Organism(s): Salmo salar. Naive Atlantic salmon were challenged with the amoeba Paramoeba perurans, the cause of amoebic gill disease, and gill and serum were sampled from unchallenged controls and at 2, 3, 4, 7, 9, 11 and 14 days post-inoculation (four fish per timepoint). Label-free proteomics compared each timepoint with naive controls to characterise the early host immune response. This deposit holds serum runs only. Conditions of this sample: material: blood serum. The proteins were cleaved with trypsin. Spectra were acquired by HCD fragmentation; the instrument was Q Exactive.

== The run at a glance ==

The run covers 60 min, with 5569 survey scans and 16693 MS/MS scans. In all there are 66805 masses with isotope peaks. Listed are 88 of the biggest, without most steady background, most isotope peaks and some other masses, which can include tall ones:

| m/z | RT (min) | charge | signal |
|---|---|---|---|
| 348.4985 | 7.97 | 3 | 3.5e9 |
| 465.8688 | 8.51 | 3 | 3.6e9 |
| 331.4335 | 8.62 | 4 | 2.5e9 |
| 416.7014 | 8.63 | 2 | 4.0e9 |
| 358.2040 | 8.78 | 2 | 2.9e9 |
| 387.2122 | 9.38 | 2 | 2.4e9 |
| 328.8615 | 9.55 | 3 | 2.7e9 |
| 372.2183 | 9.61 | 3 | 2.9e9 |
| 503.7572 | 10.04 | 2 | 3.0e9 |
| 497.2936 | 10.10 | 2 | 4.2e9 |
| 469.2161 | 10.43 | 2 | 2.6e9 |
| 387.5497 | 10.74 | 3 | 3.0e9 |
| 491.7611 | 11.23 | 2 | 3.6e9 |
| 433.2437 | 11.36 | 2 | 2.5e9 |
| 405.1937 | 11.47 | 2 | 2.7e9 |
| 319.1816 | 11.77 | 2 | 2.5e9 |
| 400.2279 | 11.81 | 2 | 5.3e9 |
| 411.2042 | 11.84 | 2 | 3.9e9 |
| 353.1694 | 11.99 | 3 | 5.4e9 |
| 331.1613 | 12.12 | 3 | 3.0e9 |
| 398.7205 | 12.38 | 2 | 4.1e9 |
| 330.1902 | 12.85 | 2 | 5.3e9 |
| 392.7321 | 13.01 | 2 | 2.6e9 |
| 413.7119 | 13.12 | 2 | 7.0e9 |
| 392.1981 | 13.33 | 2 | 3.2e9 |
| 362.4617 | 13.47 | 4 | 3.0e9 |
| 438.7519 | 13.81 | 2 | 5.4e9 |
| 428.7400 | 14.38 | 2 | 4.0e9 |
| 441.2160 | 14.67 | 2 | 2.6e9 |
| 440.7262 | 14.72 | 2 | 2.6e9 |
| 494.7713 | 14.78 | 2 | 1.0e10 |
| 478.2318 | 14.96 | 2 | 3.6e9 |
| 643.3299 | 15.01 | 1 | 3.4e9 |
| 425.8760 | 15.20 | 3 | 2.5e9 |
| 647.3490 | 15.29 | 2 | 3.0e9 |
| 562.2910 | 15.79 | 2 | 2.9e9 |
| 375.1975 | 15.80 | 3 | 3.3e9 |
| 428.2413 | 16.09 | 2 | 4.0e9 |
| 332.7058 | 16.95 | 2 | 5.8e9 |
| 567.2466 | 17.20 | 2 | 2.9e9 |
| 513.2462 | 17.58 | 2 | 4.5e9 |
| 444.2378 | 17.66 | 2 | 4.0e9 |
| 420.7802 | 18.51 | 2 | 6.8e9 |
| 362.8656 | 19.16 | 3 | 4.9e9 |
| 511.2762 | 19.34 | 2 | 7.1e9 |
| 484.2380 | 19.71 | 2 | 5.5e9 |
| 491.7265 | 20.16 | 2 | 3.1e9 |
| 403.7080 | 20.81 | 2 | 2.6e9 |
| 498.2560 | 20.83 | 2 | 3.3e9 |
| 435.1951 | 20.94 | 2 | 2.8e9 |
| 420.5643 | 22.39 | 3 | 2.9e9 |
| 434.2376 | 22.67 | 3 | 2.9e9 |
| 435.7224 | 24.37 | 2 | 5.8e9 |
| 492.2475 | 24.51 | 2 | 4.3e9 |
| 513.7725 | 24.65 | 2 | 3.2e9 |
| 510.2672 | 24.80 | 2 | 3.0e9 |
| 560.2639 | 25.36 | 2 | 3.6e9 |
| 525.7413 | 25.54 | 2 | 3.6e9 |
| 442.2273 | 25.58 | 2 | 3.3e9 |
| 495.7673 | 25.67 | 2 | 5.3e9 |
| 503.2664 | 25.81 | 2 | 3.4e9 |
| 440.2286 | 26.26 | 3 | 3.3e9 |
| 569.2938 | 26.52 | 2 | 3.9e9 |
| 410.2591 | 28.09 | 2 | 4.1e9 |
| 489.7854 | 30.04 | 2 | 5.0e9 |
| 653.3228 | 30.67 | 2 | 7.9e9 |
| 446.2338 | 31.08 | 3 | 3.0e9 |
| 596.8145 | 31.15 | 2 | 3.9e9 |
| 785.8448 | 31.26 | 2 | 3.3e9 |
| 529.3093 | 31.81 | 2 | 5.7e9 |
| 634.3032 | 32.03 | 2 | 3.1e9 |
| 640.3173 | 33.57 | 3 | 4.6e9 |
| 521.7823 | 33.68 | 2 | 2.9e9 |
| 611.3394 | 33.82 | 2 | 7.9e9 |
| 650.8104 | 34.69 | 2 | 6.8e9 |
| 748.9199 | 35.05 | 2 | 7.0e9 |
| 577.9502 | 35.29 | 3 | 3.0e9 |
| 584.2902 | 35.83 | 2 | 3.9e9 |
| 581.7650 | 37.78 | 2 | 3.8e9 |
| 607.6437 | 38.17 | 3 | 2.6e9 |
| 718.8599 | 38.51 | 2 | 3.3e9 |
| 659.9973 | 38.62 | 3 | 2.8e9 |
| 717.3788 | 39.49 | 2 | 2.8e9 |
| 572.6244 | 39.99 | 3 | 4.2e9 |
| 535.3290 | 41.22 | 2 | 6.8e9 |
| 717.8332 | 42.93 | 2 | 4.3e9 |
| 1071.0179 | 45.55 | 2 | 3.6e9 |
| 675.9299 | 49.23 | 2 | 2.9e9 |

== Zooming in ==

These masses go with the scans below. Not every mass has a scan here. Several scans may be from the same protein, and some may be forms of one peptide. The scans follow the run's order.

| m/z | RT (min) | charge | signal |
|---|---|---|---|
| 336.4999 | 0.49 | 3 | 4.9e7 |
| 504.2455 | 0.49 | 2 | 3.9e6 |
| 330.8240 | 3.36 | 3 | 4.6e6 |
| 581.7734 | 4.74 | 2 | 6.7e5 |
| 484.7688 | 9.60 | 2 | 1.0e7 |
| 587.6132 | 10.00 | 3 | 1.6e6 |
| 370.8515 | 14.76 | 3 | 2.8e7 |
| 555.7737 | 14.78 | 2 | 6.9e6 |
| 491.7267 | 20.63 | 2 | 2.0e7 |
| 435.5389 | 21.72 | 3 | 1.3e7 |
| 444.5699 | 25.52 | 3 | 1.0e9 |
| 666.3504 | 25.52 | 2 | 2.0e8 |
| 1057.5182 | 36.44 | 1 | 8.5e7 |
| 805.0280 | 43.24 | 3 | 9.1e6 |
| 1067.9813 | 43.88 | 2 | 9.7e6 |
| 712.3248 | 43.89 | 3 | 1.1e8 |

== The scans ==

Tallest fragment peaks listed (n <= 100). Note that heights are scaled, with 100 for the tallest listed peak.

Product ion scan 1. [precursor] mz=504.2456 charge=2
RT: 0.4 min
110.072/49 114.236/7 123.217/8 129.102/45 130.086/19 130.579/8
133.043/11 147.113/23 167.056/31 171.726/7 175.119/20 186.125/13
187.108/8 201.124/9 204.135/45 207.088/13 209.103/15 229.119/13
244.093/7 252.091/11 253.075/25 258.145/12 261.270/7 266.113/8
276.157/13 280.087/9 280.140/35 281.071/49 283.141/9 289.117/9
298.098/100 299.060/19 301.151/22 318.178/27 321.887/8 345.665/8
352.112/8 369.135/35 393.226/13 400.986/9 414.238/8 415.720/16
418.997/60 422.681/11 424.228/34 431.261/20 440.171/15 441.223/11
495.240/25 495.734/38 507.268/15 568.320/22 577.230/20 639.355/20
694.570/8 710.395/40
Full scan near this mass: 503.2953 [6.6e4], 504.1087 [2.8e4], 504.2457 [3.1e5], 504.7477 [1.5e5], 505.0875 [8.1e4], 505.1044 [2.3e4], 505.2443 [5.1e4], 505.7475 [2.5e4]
What it could be:
* C[Carbamidomethyl]HAAHLNGK (prob. 99%)
Source protein: Fibrinogen gamma chain (fgg, A0A1S3RF10)
Annotation: 147.113 = y1 +K | 204.135 = y2 +G | 318.178 = y3 +N | 431.261 = y4 +L | 568.320 = y5 +H | 639.355 = y6 +A | 710.395 = y7 +A | 424.228 = y8++ +H | 298.098 = b2 +C[Carbamidomethyl]H | 369.135 = b3 +A | 440.171 = b4 +A | 577.230 = b5 +H | 289.117 = b5++ | 345.665 = b6++ +L | 129.102 = y1-H2O | 130.086 = y1-NH3 | 186.125 = y2-H2O | 187.108 = y2-NH3 | 301.151 = y3-NH3 | 414.238 = y4-NH3 | 415.720 = y8-NH3++ | 280.087 = b2-H2O | 422.681 = b8-NH3++ | 133.043 = a1 | 495.240 = precursor-H2O++ | 495.734 = precursor-NH3++ | 209.103 = internal HA | 280.140 = internal HAA | 393.226 = internal AAHL | 110.072 = H immonium

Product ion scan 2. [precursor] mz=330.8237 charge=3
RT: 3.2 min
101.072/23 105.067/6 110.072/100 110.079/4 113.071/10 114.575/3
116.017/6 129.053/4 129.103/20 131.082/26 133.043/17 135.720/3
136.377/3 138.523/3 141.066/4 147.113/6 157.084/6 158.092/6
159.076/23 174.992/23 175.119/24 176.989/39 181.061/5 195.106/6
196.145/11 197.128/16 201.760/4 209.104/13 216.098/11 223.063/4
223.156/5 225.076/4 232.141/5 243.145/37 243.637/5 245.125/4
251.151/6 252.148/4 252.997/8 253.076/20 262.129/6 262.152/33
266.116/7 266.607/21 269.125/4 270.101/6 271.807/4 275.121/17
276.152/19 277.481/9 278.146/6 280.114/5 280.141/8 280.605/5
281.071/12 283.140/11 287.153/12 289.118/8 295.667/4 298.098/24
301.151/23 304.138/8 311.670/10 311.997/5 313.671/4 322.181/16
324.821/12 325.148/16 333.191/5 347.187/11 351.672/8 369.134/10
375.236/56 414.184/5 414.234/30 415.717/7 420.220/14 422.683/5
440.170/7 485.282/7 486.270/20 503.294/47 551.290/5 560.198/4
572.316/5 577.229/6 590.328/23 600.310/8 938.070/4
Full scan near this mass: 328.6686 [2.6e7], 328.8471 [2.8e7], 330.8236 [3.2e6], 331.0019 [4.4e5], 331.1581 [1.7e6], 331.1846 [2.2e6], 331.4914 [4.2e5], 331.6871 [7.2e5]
Relative to scan 1, the neutral mass is about 17.03 Da lighter. Recurring here: that scan's b2, b3, b4, b5, b5++ and y1. Shifted by that mass, divided by the ion's charge: that scan's y3 to 301.151, y4 to 414.234, y5 to 551.290, y8++ to 415.717.
What it could be:
* C[Carbamidomethyl]HAAHLN[Ammonia-loss]GK (prob. 75%)
Source protein: Fibrinogen gamma chain (fgg, A0A1S3RF10), if the peptide is right
Annotation: 147.113 = y1 +K | 301.151 = y3 +N[Ammonia-loss]G | 414.234 = y4 +L | 551.290 = y5 +H | 276.152 = y5++ | 311.670 = y6++ +A | 347.187 = y7++ +A | 415.717 = y8++ +H | 277.481 = y8+++ | 298.098 = b2 +C[Carbamidomethyl]H | 369.134 = b3 +A | 440.170 = b4 +A | 577.229 = b5 +H | 289.118 = b5++ | 422.683 = b8++ +LN[Ammonia-loss]G | 129.103 = y1-H2O | 283.140 = y3-H2O | 280.114 = b5-H2O++ | 133.043 = a1 | 270.101 = a2 | 324.821 = precursor-H2O+++ | 325.148 = precursor-NH3+++ | 280.141 = internal HAA | 110.072 = H immonium

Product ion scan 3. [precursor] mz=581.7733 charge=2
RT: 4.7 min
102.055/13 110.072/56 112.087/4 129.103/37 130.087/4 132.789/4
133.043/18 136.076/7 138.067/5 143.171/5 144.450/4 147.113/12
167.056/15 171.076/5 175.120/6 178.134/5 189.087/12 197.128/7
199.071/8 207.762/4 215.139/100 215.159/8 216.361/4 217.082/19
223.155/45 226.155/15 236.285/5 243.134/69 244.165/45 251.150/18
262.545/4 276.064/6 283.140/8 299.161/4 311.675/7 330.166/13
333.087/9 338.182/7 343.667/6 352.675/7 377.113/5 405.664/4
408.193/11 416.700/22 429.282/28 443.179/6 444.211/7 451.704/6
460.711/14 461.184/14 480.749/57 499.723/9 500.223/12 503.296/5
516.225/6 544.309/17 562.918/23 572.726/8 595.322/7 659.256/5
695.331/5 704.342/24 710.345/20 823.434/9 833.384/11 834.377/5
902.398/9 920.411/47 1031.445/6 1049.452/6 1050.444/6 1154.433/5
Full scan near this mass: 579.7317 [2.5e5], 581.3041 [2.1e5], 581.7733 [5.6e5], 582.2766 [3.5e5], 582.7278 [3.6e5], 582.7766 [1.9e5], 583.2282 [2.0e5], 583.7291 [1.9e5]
What it could be: no peptide assigned

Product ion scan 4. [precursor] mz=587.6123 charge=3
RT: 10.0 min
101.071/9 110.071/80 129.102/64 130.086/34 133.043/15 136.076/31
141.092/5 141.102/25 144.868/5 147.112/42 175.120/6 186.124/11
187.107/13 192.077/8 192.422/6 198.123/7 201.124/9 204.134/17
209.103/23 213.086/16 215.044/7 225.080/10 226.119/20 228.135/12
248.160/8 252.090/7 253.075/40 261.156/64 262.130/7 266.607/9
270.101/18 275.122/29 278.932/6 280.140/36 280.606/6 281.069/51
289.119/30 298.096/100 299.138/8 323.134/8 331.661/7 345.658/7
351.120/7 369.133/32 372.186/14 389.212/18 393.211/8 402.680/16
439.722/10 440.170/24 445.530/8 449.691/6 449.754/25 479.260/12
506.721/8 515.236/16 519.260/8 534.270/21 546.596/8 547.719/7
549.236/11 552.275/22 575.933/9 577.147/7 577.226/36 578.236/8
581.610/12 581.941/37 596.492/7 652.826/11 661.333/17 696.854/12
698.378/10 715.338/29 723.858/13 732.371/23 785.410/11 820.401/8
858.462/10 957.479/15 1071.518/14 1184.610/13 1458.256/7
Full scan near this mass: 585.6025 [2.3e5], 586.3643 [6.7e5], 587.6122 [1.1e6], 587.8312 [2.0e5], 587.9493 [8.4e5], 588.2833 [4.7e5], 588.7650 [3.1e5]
Relative to scan 1, the neutral mass is about 753.34 Da heavier. The peaks in common include scan 1's b2, b3, b4, b5, b5++, b6++, y1 and y2. Moved by the same mass: scan 1's y3 to 1071.518 (y9 here), y4 to 1184.610 (y10 here).
What it could be:
* C[Carbamidomethyl]HAAHLNGK[Carbamidomethyl]YYQGGK (prob. 75%)
Source protein: Fibrinogen gamma chain (fgg, A0A1S3RF10), if the peptide is right
Annotation: 147.112 = y1 +K | 204.134 = y2 +G | 261.156 = y3 +G | 389.212 = y4 +Q | 552.275 = y5 +Y | 715.338 = y6 +Y | 957.479 = y8 +GK[Carbamidomethyl] | 1071.518 = y9 +N | 1184.610 = y10 +L | 661.333 = y11++ +H | 696.854 = y12++ +A | 732.371 = y13++ +A | 534.270 = y14+++ +H | 298.096 = b2 +C[Carbamidomethyl]H | 369.133 = b3 +A | 440.170 = b4 +A | 577.226 = b5 +H | 289.119 = b5++ | 345.658 = b6++ +L | 402.680 = b7++ +N | 129.102 = y1-H2O | 130.086 = y1-NH3 | 186.124 = y2-H2O | 187.107 = y2-NH3 | 372.186 = y4-NH3 | 652.826 = y11-NH3++ | 723.858 = y13-NH3++ | 351.120 = b3-H2O | 515.236 = b9-NH3++ | 133.043 = a1 | 270.101 = a2 | 549.236 = a5 | 581.610 = precursor-H2O+++ | 581.941 = precursor-NH3+++ | 209.103 = internal HA | 228.135 = internal LN | 280.140 = internal HAA | 101.071 = Q immonium | 110.071 = H immonium | 136.076 = Y immonium

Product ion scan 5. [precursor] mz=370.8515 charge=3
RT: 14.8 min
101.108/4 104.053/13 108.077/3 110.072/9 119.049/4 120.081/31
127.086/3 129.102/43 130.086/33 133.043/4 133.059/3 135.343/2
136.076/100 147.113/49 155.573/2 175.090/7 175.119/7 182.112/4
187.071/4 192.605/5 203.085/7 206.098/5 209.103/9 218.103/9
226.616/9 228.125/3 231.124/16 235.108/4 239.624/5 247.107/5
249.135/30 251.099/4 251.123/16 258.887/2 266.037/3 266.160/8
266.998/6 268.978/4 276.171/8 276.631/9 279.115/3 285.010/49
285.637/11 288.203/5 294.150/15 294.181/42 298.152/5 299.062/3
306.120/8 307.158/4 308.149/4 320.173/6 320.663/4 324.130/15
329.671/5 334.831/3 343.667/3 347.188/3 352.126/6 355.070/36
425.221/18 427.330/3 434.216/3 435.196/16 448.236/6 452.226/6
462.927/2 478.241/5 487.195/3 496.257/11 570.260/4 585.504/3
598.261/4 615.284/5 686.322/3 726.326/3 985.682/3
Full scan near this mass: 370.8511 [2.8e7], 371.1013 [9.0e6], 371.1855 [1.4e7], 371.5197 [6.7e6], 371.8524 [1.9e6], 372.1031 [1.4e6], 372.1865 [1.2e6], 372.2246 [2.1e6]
What it could be:
* KHADYAMFK (prob. 99%)
Source protein: Fibrinogen gamma chain (fgg, A0A1S3RF10)
Annotation: 147.113 = y1 +K | 294.181 = y2 +F | 425.221 = y3 +M | 496.257 = y4 +A | 266.160 = b2 +KH | 452.226 = b4 +AD | 226.616 = b4++ | 615.284 = b5 +Y | 308.149 = b5++ | 686.322 = b6 +A | 343.667 = b6++ | 129.102 = y1-H2O | 130.086 = y1-NH3 | 276.171 = y2-H2O | 249.135 = b2-NH3 | 320.173 = b3-NH3 | 434.216 = b4-H2O | 435.196 = b4-NH3 | 218.103 = b4-NH3++ | 598.261 = b5-NH3 | 101.108 = a1 | 175.090 = internal AM-CO | 187.071 = internal AD | 203.085 = internal AM | 209.103 = internal HA | 235.108 = internal YA | 251.123 = internal MF-CO | 279.115 = internal MF | 324.130 = internal HAD | 487.195 = internal HADY | 104.053 = M immonium | 110.072 = H immonium | 120.081 = F immonium | 136.076 = Y immonium

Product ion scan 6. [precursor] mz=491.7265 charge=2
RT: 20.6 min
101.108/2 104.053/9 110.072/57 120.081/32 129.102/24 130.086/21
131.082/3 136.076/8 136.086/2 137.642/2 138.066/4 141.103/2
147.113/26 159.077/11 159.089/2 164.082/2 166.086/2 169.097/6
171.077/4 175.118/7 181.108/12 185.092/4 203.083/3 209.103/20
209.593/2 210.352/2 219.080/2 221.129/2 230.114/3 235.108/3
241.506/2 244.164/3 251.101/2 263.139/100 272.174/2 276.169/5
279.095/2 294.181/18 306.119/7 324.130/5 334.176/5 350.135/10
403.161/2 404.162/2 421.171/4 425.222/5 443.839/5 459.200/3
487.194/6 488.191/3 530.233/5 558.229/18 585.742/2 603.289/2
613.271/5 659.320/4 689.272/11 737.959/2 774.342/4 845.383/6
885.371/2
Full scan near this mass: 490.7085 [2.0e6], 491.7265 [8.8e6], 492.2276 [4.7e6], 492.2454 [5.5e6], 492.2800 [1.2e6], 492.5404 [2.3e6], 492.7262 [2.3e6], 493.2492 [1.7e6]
Relative to scan 5, this peptide measures about 128.09 Da lighter. Shared peaks include scan 5's y1, y2 and y3. Moved by the same mass: scan 5's b4 to 324.130 (b3 here), b5 to 487.194 (b4 here), b6 to 558.229 (b5 here).
What it could be:
* HADYAMFK (prob. 99%)
Source protein: Fibrinogen gamma chain (fgg, A0A1S3RF10)
Annotation: 147.113 = y1 +K | 294.181 = y2 +F | 425.222 = y3 +M | 659.320 = y5 +YA | 774.342 = y6 +D | 845.383 = y7 +A | 209.103 = b2 +HA | 324.130 = b3 +D | 487.194 = b4 +Y | 558.229 = b5 +A | 689.272 = b6 +M | 129.102 = y1-H2O | 130.086 = y1-NH3 | 276.169 = y2-H2O | 306.119 = b3-H2O | 181.108 = a2 | 459.200 = a4 | 530.233 = a5 | 203.083 = internal AM | 235.108 = internal YA | 251.101 = internal DY-CO | 279.095 = internal DY | 350.135 = internal ADY | 421.171 = internal ADYA | 101.108 = K immonium | 104.053 = M immonium | 110.072 = H immonium | 120.081 = F immonium | 136.076 = Y immonium

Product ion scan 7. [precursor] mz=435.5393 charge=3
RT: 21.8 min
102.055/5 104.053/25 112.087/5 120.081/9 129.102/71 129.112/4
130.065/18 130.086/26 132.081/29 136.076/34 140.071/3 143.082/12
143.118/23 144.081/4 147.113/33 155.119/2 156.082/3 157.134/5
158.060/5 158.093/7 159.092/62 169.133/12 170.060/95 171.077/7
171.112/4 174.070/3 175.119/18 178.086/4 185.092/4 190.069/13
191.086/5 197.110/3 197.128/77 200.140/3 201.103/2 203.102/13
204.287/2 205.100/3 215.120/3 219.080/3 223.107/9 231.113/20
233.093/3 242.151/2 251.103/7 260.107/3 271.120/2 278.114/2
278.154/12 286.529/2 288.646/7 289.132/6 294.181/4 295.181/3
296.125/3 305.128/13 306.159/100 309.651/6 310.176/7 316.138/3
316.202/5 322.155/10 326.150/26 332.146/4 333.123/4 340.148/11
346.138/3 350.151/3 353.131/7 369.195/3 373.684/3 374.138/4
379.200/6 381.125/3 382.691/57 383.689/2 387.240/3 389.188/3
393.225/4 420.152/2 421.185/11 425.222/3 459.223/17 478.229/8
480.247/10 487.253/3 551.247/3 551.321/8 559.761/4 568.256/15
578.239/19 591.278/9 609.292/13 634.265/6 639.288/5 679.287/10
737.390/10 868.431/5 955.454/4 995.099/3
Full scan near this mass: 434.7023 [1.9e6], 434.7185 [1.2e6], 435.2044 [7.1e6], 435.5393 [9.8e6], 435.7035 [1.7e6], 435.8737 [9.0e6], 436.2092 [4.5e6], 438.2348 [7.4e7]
What it could be:
* WYSMKETTMK (prob. 99%)
Source protein: Fibrinogen gamma chain (fgg, A0A1S3RF10)
Annotation: 147.113 = y1 +K | 278.154 = y2 +M | 379.200 = y3 +T | 480.247 = y4 +T | 609.292 = y5 +E | 737.390 = y6 +K | 369.195 = y6++ | 868.431 = y7 +M | 955.454 = y8 +S | 478.229 = y8++ | 559.761 = y9++ +Y | 350.151 = b2 +WY | 129.102 = y1-H2O | 130.086 = y1-NH3 | 591.278 = y5-H2O | 551.247 = y9-NH3++ | 679.287 = b5-NH3 | 340.148 = b5-NH3++ | 322.155 = a2 | 332.146 = internal ETT | 102.055 = E immonium | 104.053 = M immonium | 136.076 = Y immonium | 159.092 = W immonium

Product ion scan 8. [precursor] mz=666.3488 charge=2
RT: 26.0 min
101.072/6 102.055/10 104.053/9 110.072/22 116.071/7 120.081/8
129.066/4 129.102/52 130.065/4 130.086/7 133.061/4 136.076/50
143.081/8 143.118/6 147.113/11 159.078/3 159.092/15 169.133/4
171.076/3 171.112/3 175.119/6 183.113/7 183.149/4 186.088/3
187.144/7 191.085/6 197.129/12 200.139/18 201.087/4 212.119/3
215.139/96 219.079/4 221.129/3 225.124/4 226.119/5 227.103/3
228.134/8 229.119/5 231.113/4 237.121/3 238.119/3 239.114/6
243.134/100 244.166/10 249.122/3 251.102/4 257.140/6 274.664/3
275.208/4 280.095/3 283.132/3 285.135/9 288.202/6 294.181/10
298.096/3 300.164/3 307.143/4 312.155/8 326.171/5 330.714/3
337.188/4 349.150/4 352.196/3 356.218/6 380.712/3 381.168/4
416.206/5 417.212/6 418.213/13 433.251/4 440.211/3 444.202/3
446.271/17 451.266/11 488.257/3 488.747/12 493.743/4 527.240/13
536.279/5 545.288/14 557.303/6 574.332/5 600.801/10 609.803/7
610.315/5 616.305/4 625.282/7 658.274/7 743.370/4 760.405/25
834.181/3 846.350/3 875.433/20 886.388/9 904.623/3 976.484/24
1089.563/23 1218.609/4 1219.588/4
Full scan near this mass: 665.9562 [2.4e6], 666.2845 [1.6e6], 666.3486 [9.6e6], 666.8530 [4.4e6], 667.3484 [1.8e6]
What it could be:
* IELTDWQGNKK (prob. 99%)
Source protein: Fibrinogen gamma chain (fgg, A0A1S3RF10)
Annotation: 147.113 = y1 +K | 275.208 = y2 +K | 446.271 = y4 +GN | 574.332 = y5 +Q | 760.405 = y6 +W | 380.712 = y6++ | 875.433 = y7 +D | 976.484 = y8 +T | 488.747 = y8++ | 1089.563 = y9 +L | 545.288 = y9++ | 1218.609 = y10 +E | 609.803 = y10++ | 243.134 = b2 +IE | 356.218 = b3 +L | 129.102 = y1-H2O | 130.086 = y1-NH3 | 557.303 = y5-NH3 | 536.279 = y9-H2O++ | 600.801 = y10-H2O++ | 225.124 = b2-H2O | 215.139 = a2 | 186.088 = internal QG | 300.164 = internal GNK | 101.072 = Q immonium | 102.055 = E immonium | 159.092 = W immonium

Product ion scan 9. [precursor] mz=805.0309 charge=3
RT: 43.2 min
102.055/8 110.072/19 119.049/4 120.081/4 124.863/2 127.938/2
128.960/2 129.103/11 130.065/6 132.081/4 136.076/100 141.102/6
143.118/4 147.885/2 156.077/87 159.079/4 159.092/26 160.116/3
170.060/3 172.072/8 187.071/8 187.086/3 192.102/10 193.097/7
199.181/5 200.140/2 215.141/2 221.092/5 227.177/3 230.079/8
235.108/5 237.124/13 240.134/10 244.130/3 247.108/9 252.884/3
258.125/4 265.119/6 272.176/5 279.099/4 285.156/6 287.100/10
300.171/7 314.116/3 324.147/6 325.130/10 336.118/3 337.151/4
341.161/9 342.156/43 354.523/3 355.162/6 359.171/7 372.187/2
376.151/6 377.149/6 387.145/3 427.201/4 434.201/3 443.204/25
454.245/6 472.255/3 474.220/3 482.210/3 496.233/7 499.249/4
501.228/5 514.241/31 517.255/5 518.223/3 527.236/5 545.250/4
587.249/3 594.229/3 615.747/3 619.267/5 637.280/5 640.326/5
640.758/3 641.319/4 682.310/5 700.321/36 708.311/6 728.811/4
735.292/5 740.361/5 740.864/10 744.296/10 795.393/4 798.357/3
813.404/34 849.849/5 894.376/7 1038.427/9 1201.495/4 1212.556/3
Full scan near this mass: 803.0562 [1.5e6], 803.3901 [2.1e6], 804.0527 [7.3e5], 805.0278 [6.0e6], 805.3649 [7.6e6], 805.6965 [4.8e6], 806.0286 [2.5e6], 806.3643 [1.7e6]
What it could be:
* YTEKDAGESGYDNGIIWATWH (prob. 99%)
Source protein: Fibrinogen gamma chain (fgg, A0A1S3RF10)
Annotation: 156.077 = y1 +H | 342.156 = y2 +W | 443.204 = y3 +T | 514.241 = y4 +A | 700.321 = y5 +W | 813.404 = y6 +I | 1212.556 = y10 | 265.119 = b2 +YT | 637.280 = b5 +EKD | 708.311 = b6 +A | 894.376 = b8 +GE | 1038.427 = b10 +SG | 1201.495 = b11 +Y | 744.296 = b14++ +DNG | 324.147 = y2-H2O | 496.233 = y4-H2O | 682.310 = y5-H2O | 795.393 = y6-H2O | 247.108 = b2-H2O | 376.151 = b3-H2O | 619.267 = b5-H2O | 482.210 = b9-H2O++ | 735.292 = b14-H2O++ | 237.124 = a2 | 172.072 = internal NG | 187.071 = internal DA | 193.097 = internal GY-CO | 199.181 = internal II-CO | 221.092 = internal GY | 227.177 = internal II | 230.079 = internal DN | 244.130 = internal KD | 258.125 = internal WA | 272.176 = internal IW-CO | 279.099 = internal YD | 285.156 = internal NGI | 287.100 = internal DNG | 300.171 = internal IW | 336.118 = internal GYD | 341.161 = internal WAT-H2O | 359.171 = internal WAT | 372.187 = internal KDAG | 472.255 = internal IWAT | 474.220 = internal TEKD | 545.250 = internal WATW | 102.055 = E immonium | 110.072 = H immonium | 136.076 = Y immonium | 159.092 = W immonium

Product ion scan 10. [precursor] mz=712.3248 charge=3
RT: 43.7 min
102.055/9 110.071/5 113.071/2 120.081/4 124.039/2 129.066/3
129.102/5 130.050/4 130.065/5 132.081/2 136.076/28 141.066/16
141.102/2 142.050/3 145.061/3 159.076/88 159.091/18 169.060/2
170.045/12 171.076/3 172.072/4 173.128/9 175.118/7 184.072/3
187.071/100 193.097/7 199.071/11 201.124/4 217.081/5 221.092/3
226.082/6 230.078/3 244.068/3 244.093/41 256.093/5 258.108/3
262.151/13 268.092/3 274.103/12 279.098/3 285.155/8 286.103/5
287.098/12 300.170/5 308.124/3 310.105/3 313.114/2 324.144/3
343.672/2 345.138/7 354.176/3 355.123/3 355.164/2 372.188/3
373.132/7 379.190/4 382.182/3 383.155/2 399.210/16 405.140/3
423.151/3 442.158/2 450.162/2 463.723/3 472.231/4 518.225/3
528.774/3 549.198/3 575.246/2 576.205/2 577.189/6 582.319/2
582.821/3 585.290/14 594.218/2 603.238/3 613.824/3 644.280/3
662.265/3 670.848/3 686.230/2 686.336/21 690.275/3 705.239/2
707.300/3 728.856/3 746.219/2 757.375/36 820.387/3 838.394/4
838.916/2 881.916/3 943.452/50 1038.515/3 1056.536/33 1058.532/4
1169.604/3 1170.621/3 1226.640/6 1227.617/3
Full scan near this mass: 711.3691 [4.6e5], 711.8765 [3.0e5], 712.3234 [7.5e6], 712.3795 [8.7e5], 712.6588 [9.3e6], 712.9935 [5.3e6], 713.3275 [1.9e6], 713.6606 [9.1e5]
What it could be:
* DAGESGYDNGIIWATWHSR (prob. 99%)
Source protein: Fibrinogen gamma chain (fgg, A0A1S3RF10)
Annotation: 175.118 = y1 +R | 262.151 = y2 +S | 399.210 = y3 +H | 585.290 = y4 +W | 686.336 = y5 +T | 343.672 = y5++ | 757.375 = y6 +A | 379.190 = y6++ | 943.452 = y7 +W | 472.231 = y7++ | 1056.536 = y8 +I | 528.774 = y8++ | 1226.640 = y10 +GI | 613.824 = y10++ | 670.848 = y11++ +N | 838.394 = y14++ +GYD | 881.916 = y15++ +S | 187.071 = b2 +DA | 244.093 = b3 +G | 373.132 = b4 +E | 382.182 = y3-NH3 | 463.723 = y7-NH3++ | 1038.515 = y8-H2O | 169.060 = b2-H2O | 226.082 = b3-H2O | 355.123 = b4-H2O | 442.158 = b5-H2O | 159.076 = a2 | 345.138 = a4 | 129.066 = internal AG | 145.061 = internal SG | 172.072 = internal NG | 193.097 = internal GY-CO | 199.071 = internal ES-H2O | 217.081 = internal ES | 221.092 = internal GY | 230.078 = internal DN | 256.093 = internal GES-H2O | 258.108 = internal AGE | 274.103 = internal GES | 279.098 = internal YD | 285.155 = internal NGI | 287.098 = internal DNG | 300.170 = internal IW | 308.124 = internal SGY | 324.144 = internal WH | 423.151 = internal SGYD | 450.162 = internal GYDN | 102.055 = E immonium | 110.071 = H immonium | 136.076 = Y immonium | 159.091 = W immonium

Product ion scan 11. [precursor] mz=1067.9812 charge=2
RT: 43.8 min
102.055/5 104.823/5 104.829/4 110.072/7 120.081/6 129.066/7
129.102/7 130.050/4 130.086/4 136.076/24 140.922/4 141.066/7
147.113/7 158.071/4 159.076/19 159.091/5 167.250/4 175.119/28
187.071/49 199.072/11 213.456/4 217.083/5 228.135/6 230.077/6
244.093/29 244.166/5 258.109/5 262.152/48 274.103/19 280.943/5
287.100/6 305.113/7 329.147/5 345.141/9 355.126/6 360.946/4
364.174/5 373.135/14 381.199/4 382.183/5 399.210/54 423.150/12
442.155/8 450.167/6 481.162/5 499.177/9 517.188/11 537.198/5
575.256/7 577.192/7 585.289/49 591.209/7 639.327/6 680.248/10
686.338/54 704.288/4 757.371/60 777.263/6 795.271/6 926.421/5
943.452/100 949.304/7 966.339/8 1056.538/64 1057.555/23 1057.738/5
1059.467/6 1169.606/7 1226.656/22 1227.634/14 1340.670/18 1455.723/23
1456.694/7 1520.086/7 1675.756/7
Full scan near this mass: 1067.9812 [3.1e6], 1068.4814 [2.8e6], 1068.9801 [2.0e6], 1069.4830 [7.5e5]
The same neutral mass as scan 10, in a different charge state and at about the same time. Recurring here: scan 10's y2, y3, y4, y5, y6, y7, y8 and y10.
What it could be:
* DAGESGYDNGIIWATWHSR (prob. 99%)
Source protein: Fibrinogen gamma chain (fgg, A0A1S3RF10)
Annotation: 175.119 = y1 +R | 262.152 = y2 +S | 399.210 = y3 +H | 585.289 = y4 +W | 686.338 = y5 +T | 757.371 = y6 +A | 943.452 = y7 +W | 1056.538 = y8 +I | 1169.606 = y9 +I | 1226.656 = y10 +G | 1340.670 = y11 +N | 1455.723 = y12 +D | 187.071 = b2 +DA | 244.093 = b3 +G | 373.135 = b4 +E | 517.188 = b6 +SG | 680.248 = b7 +Y | 795.271 = b8 +D | 966.339 = b10 +NG | 381.199 = y3-H2O | 382.183 = y3-NH3 | 926.421 = y7-NH3 | 355.126 = b4-H2O | 442.155 = b5-H2O | 499.177 = b6-H2O | 777.263 = b8-H2O | 949.304 = b10-NH3 | 159.076 = a2 | 345.141 = a4 | 1059.467 = precursor-NH3++ | 129.066 = internal AG | 199.072 = internal ES-H2O | 217.083 = internal ES | 230.077 = internal DN | 258.109 = internal AGE | 274.103 = internal GES | 287.100 = internal DNG | 423.150 = internal SGYD | 102.055 = E immonium | 110.072 = H immonium | 136.076 = Y immonium | 159.091 = W immonium

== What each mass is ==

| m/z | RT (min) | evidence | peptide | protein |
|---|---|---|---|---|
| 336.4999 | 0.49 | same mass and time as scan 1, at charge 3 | C[Carbamidomethyl]HAAHLNGK | fgg |
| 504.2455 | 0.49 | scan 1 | C[Carbamidomethyl]HAAHLNGK | fgg |
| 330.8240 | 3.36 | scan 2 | C[Carbamidomethyl]HAAHLN[Ammonia-loss]GK (uncertain) | fgg, if the peptide is right |
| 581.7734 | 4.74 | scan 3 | unknown | - |
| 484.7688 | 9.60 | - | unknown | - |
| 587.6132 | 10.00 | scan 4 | C[Carbamidomethyl]HAAHLNGK[Carbamidomethyl]YYQGGK (uncertain) | fgg, if the peptide is right |
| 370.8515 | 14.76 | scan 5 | KHADYAMFK | fgg |
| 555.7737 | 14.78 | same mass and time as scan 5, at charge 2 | KHADYAMFK | fgg |
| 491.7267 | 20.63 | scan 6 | HADYAMFK | fgg |
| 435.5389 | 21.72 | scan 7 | WYSMKETTMK | fgg |
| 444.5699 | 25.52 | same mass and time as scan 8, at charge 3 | IELTDWQGNKK | fgg |
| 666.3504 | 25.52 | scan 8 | IELTDWQGNKK | fgg |
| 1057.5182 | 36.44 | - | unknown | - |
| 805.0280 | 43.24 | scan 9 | YTEKDAGESGYDNGIIWATWH | fgg |
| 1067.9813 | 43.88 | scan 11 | DAGESGYDNGIIWATWHSR | fgg |
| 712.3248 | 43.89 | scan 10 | DAGESGYDNGIIWATWHSR | fgg |

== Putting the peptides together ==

- Scans 1, 5, 6, 7, 8, 9, 10 and 11: 7 peptides of Fibrinogen gamma chain (fgg, A0A1S3RF10). These scans cover residues 267-285, 358-366 and 373-405 of its 429 residues. Scans 2 and 4 may belong here too.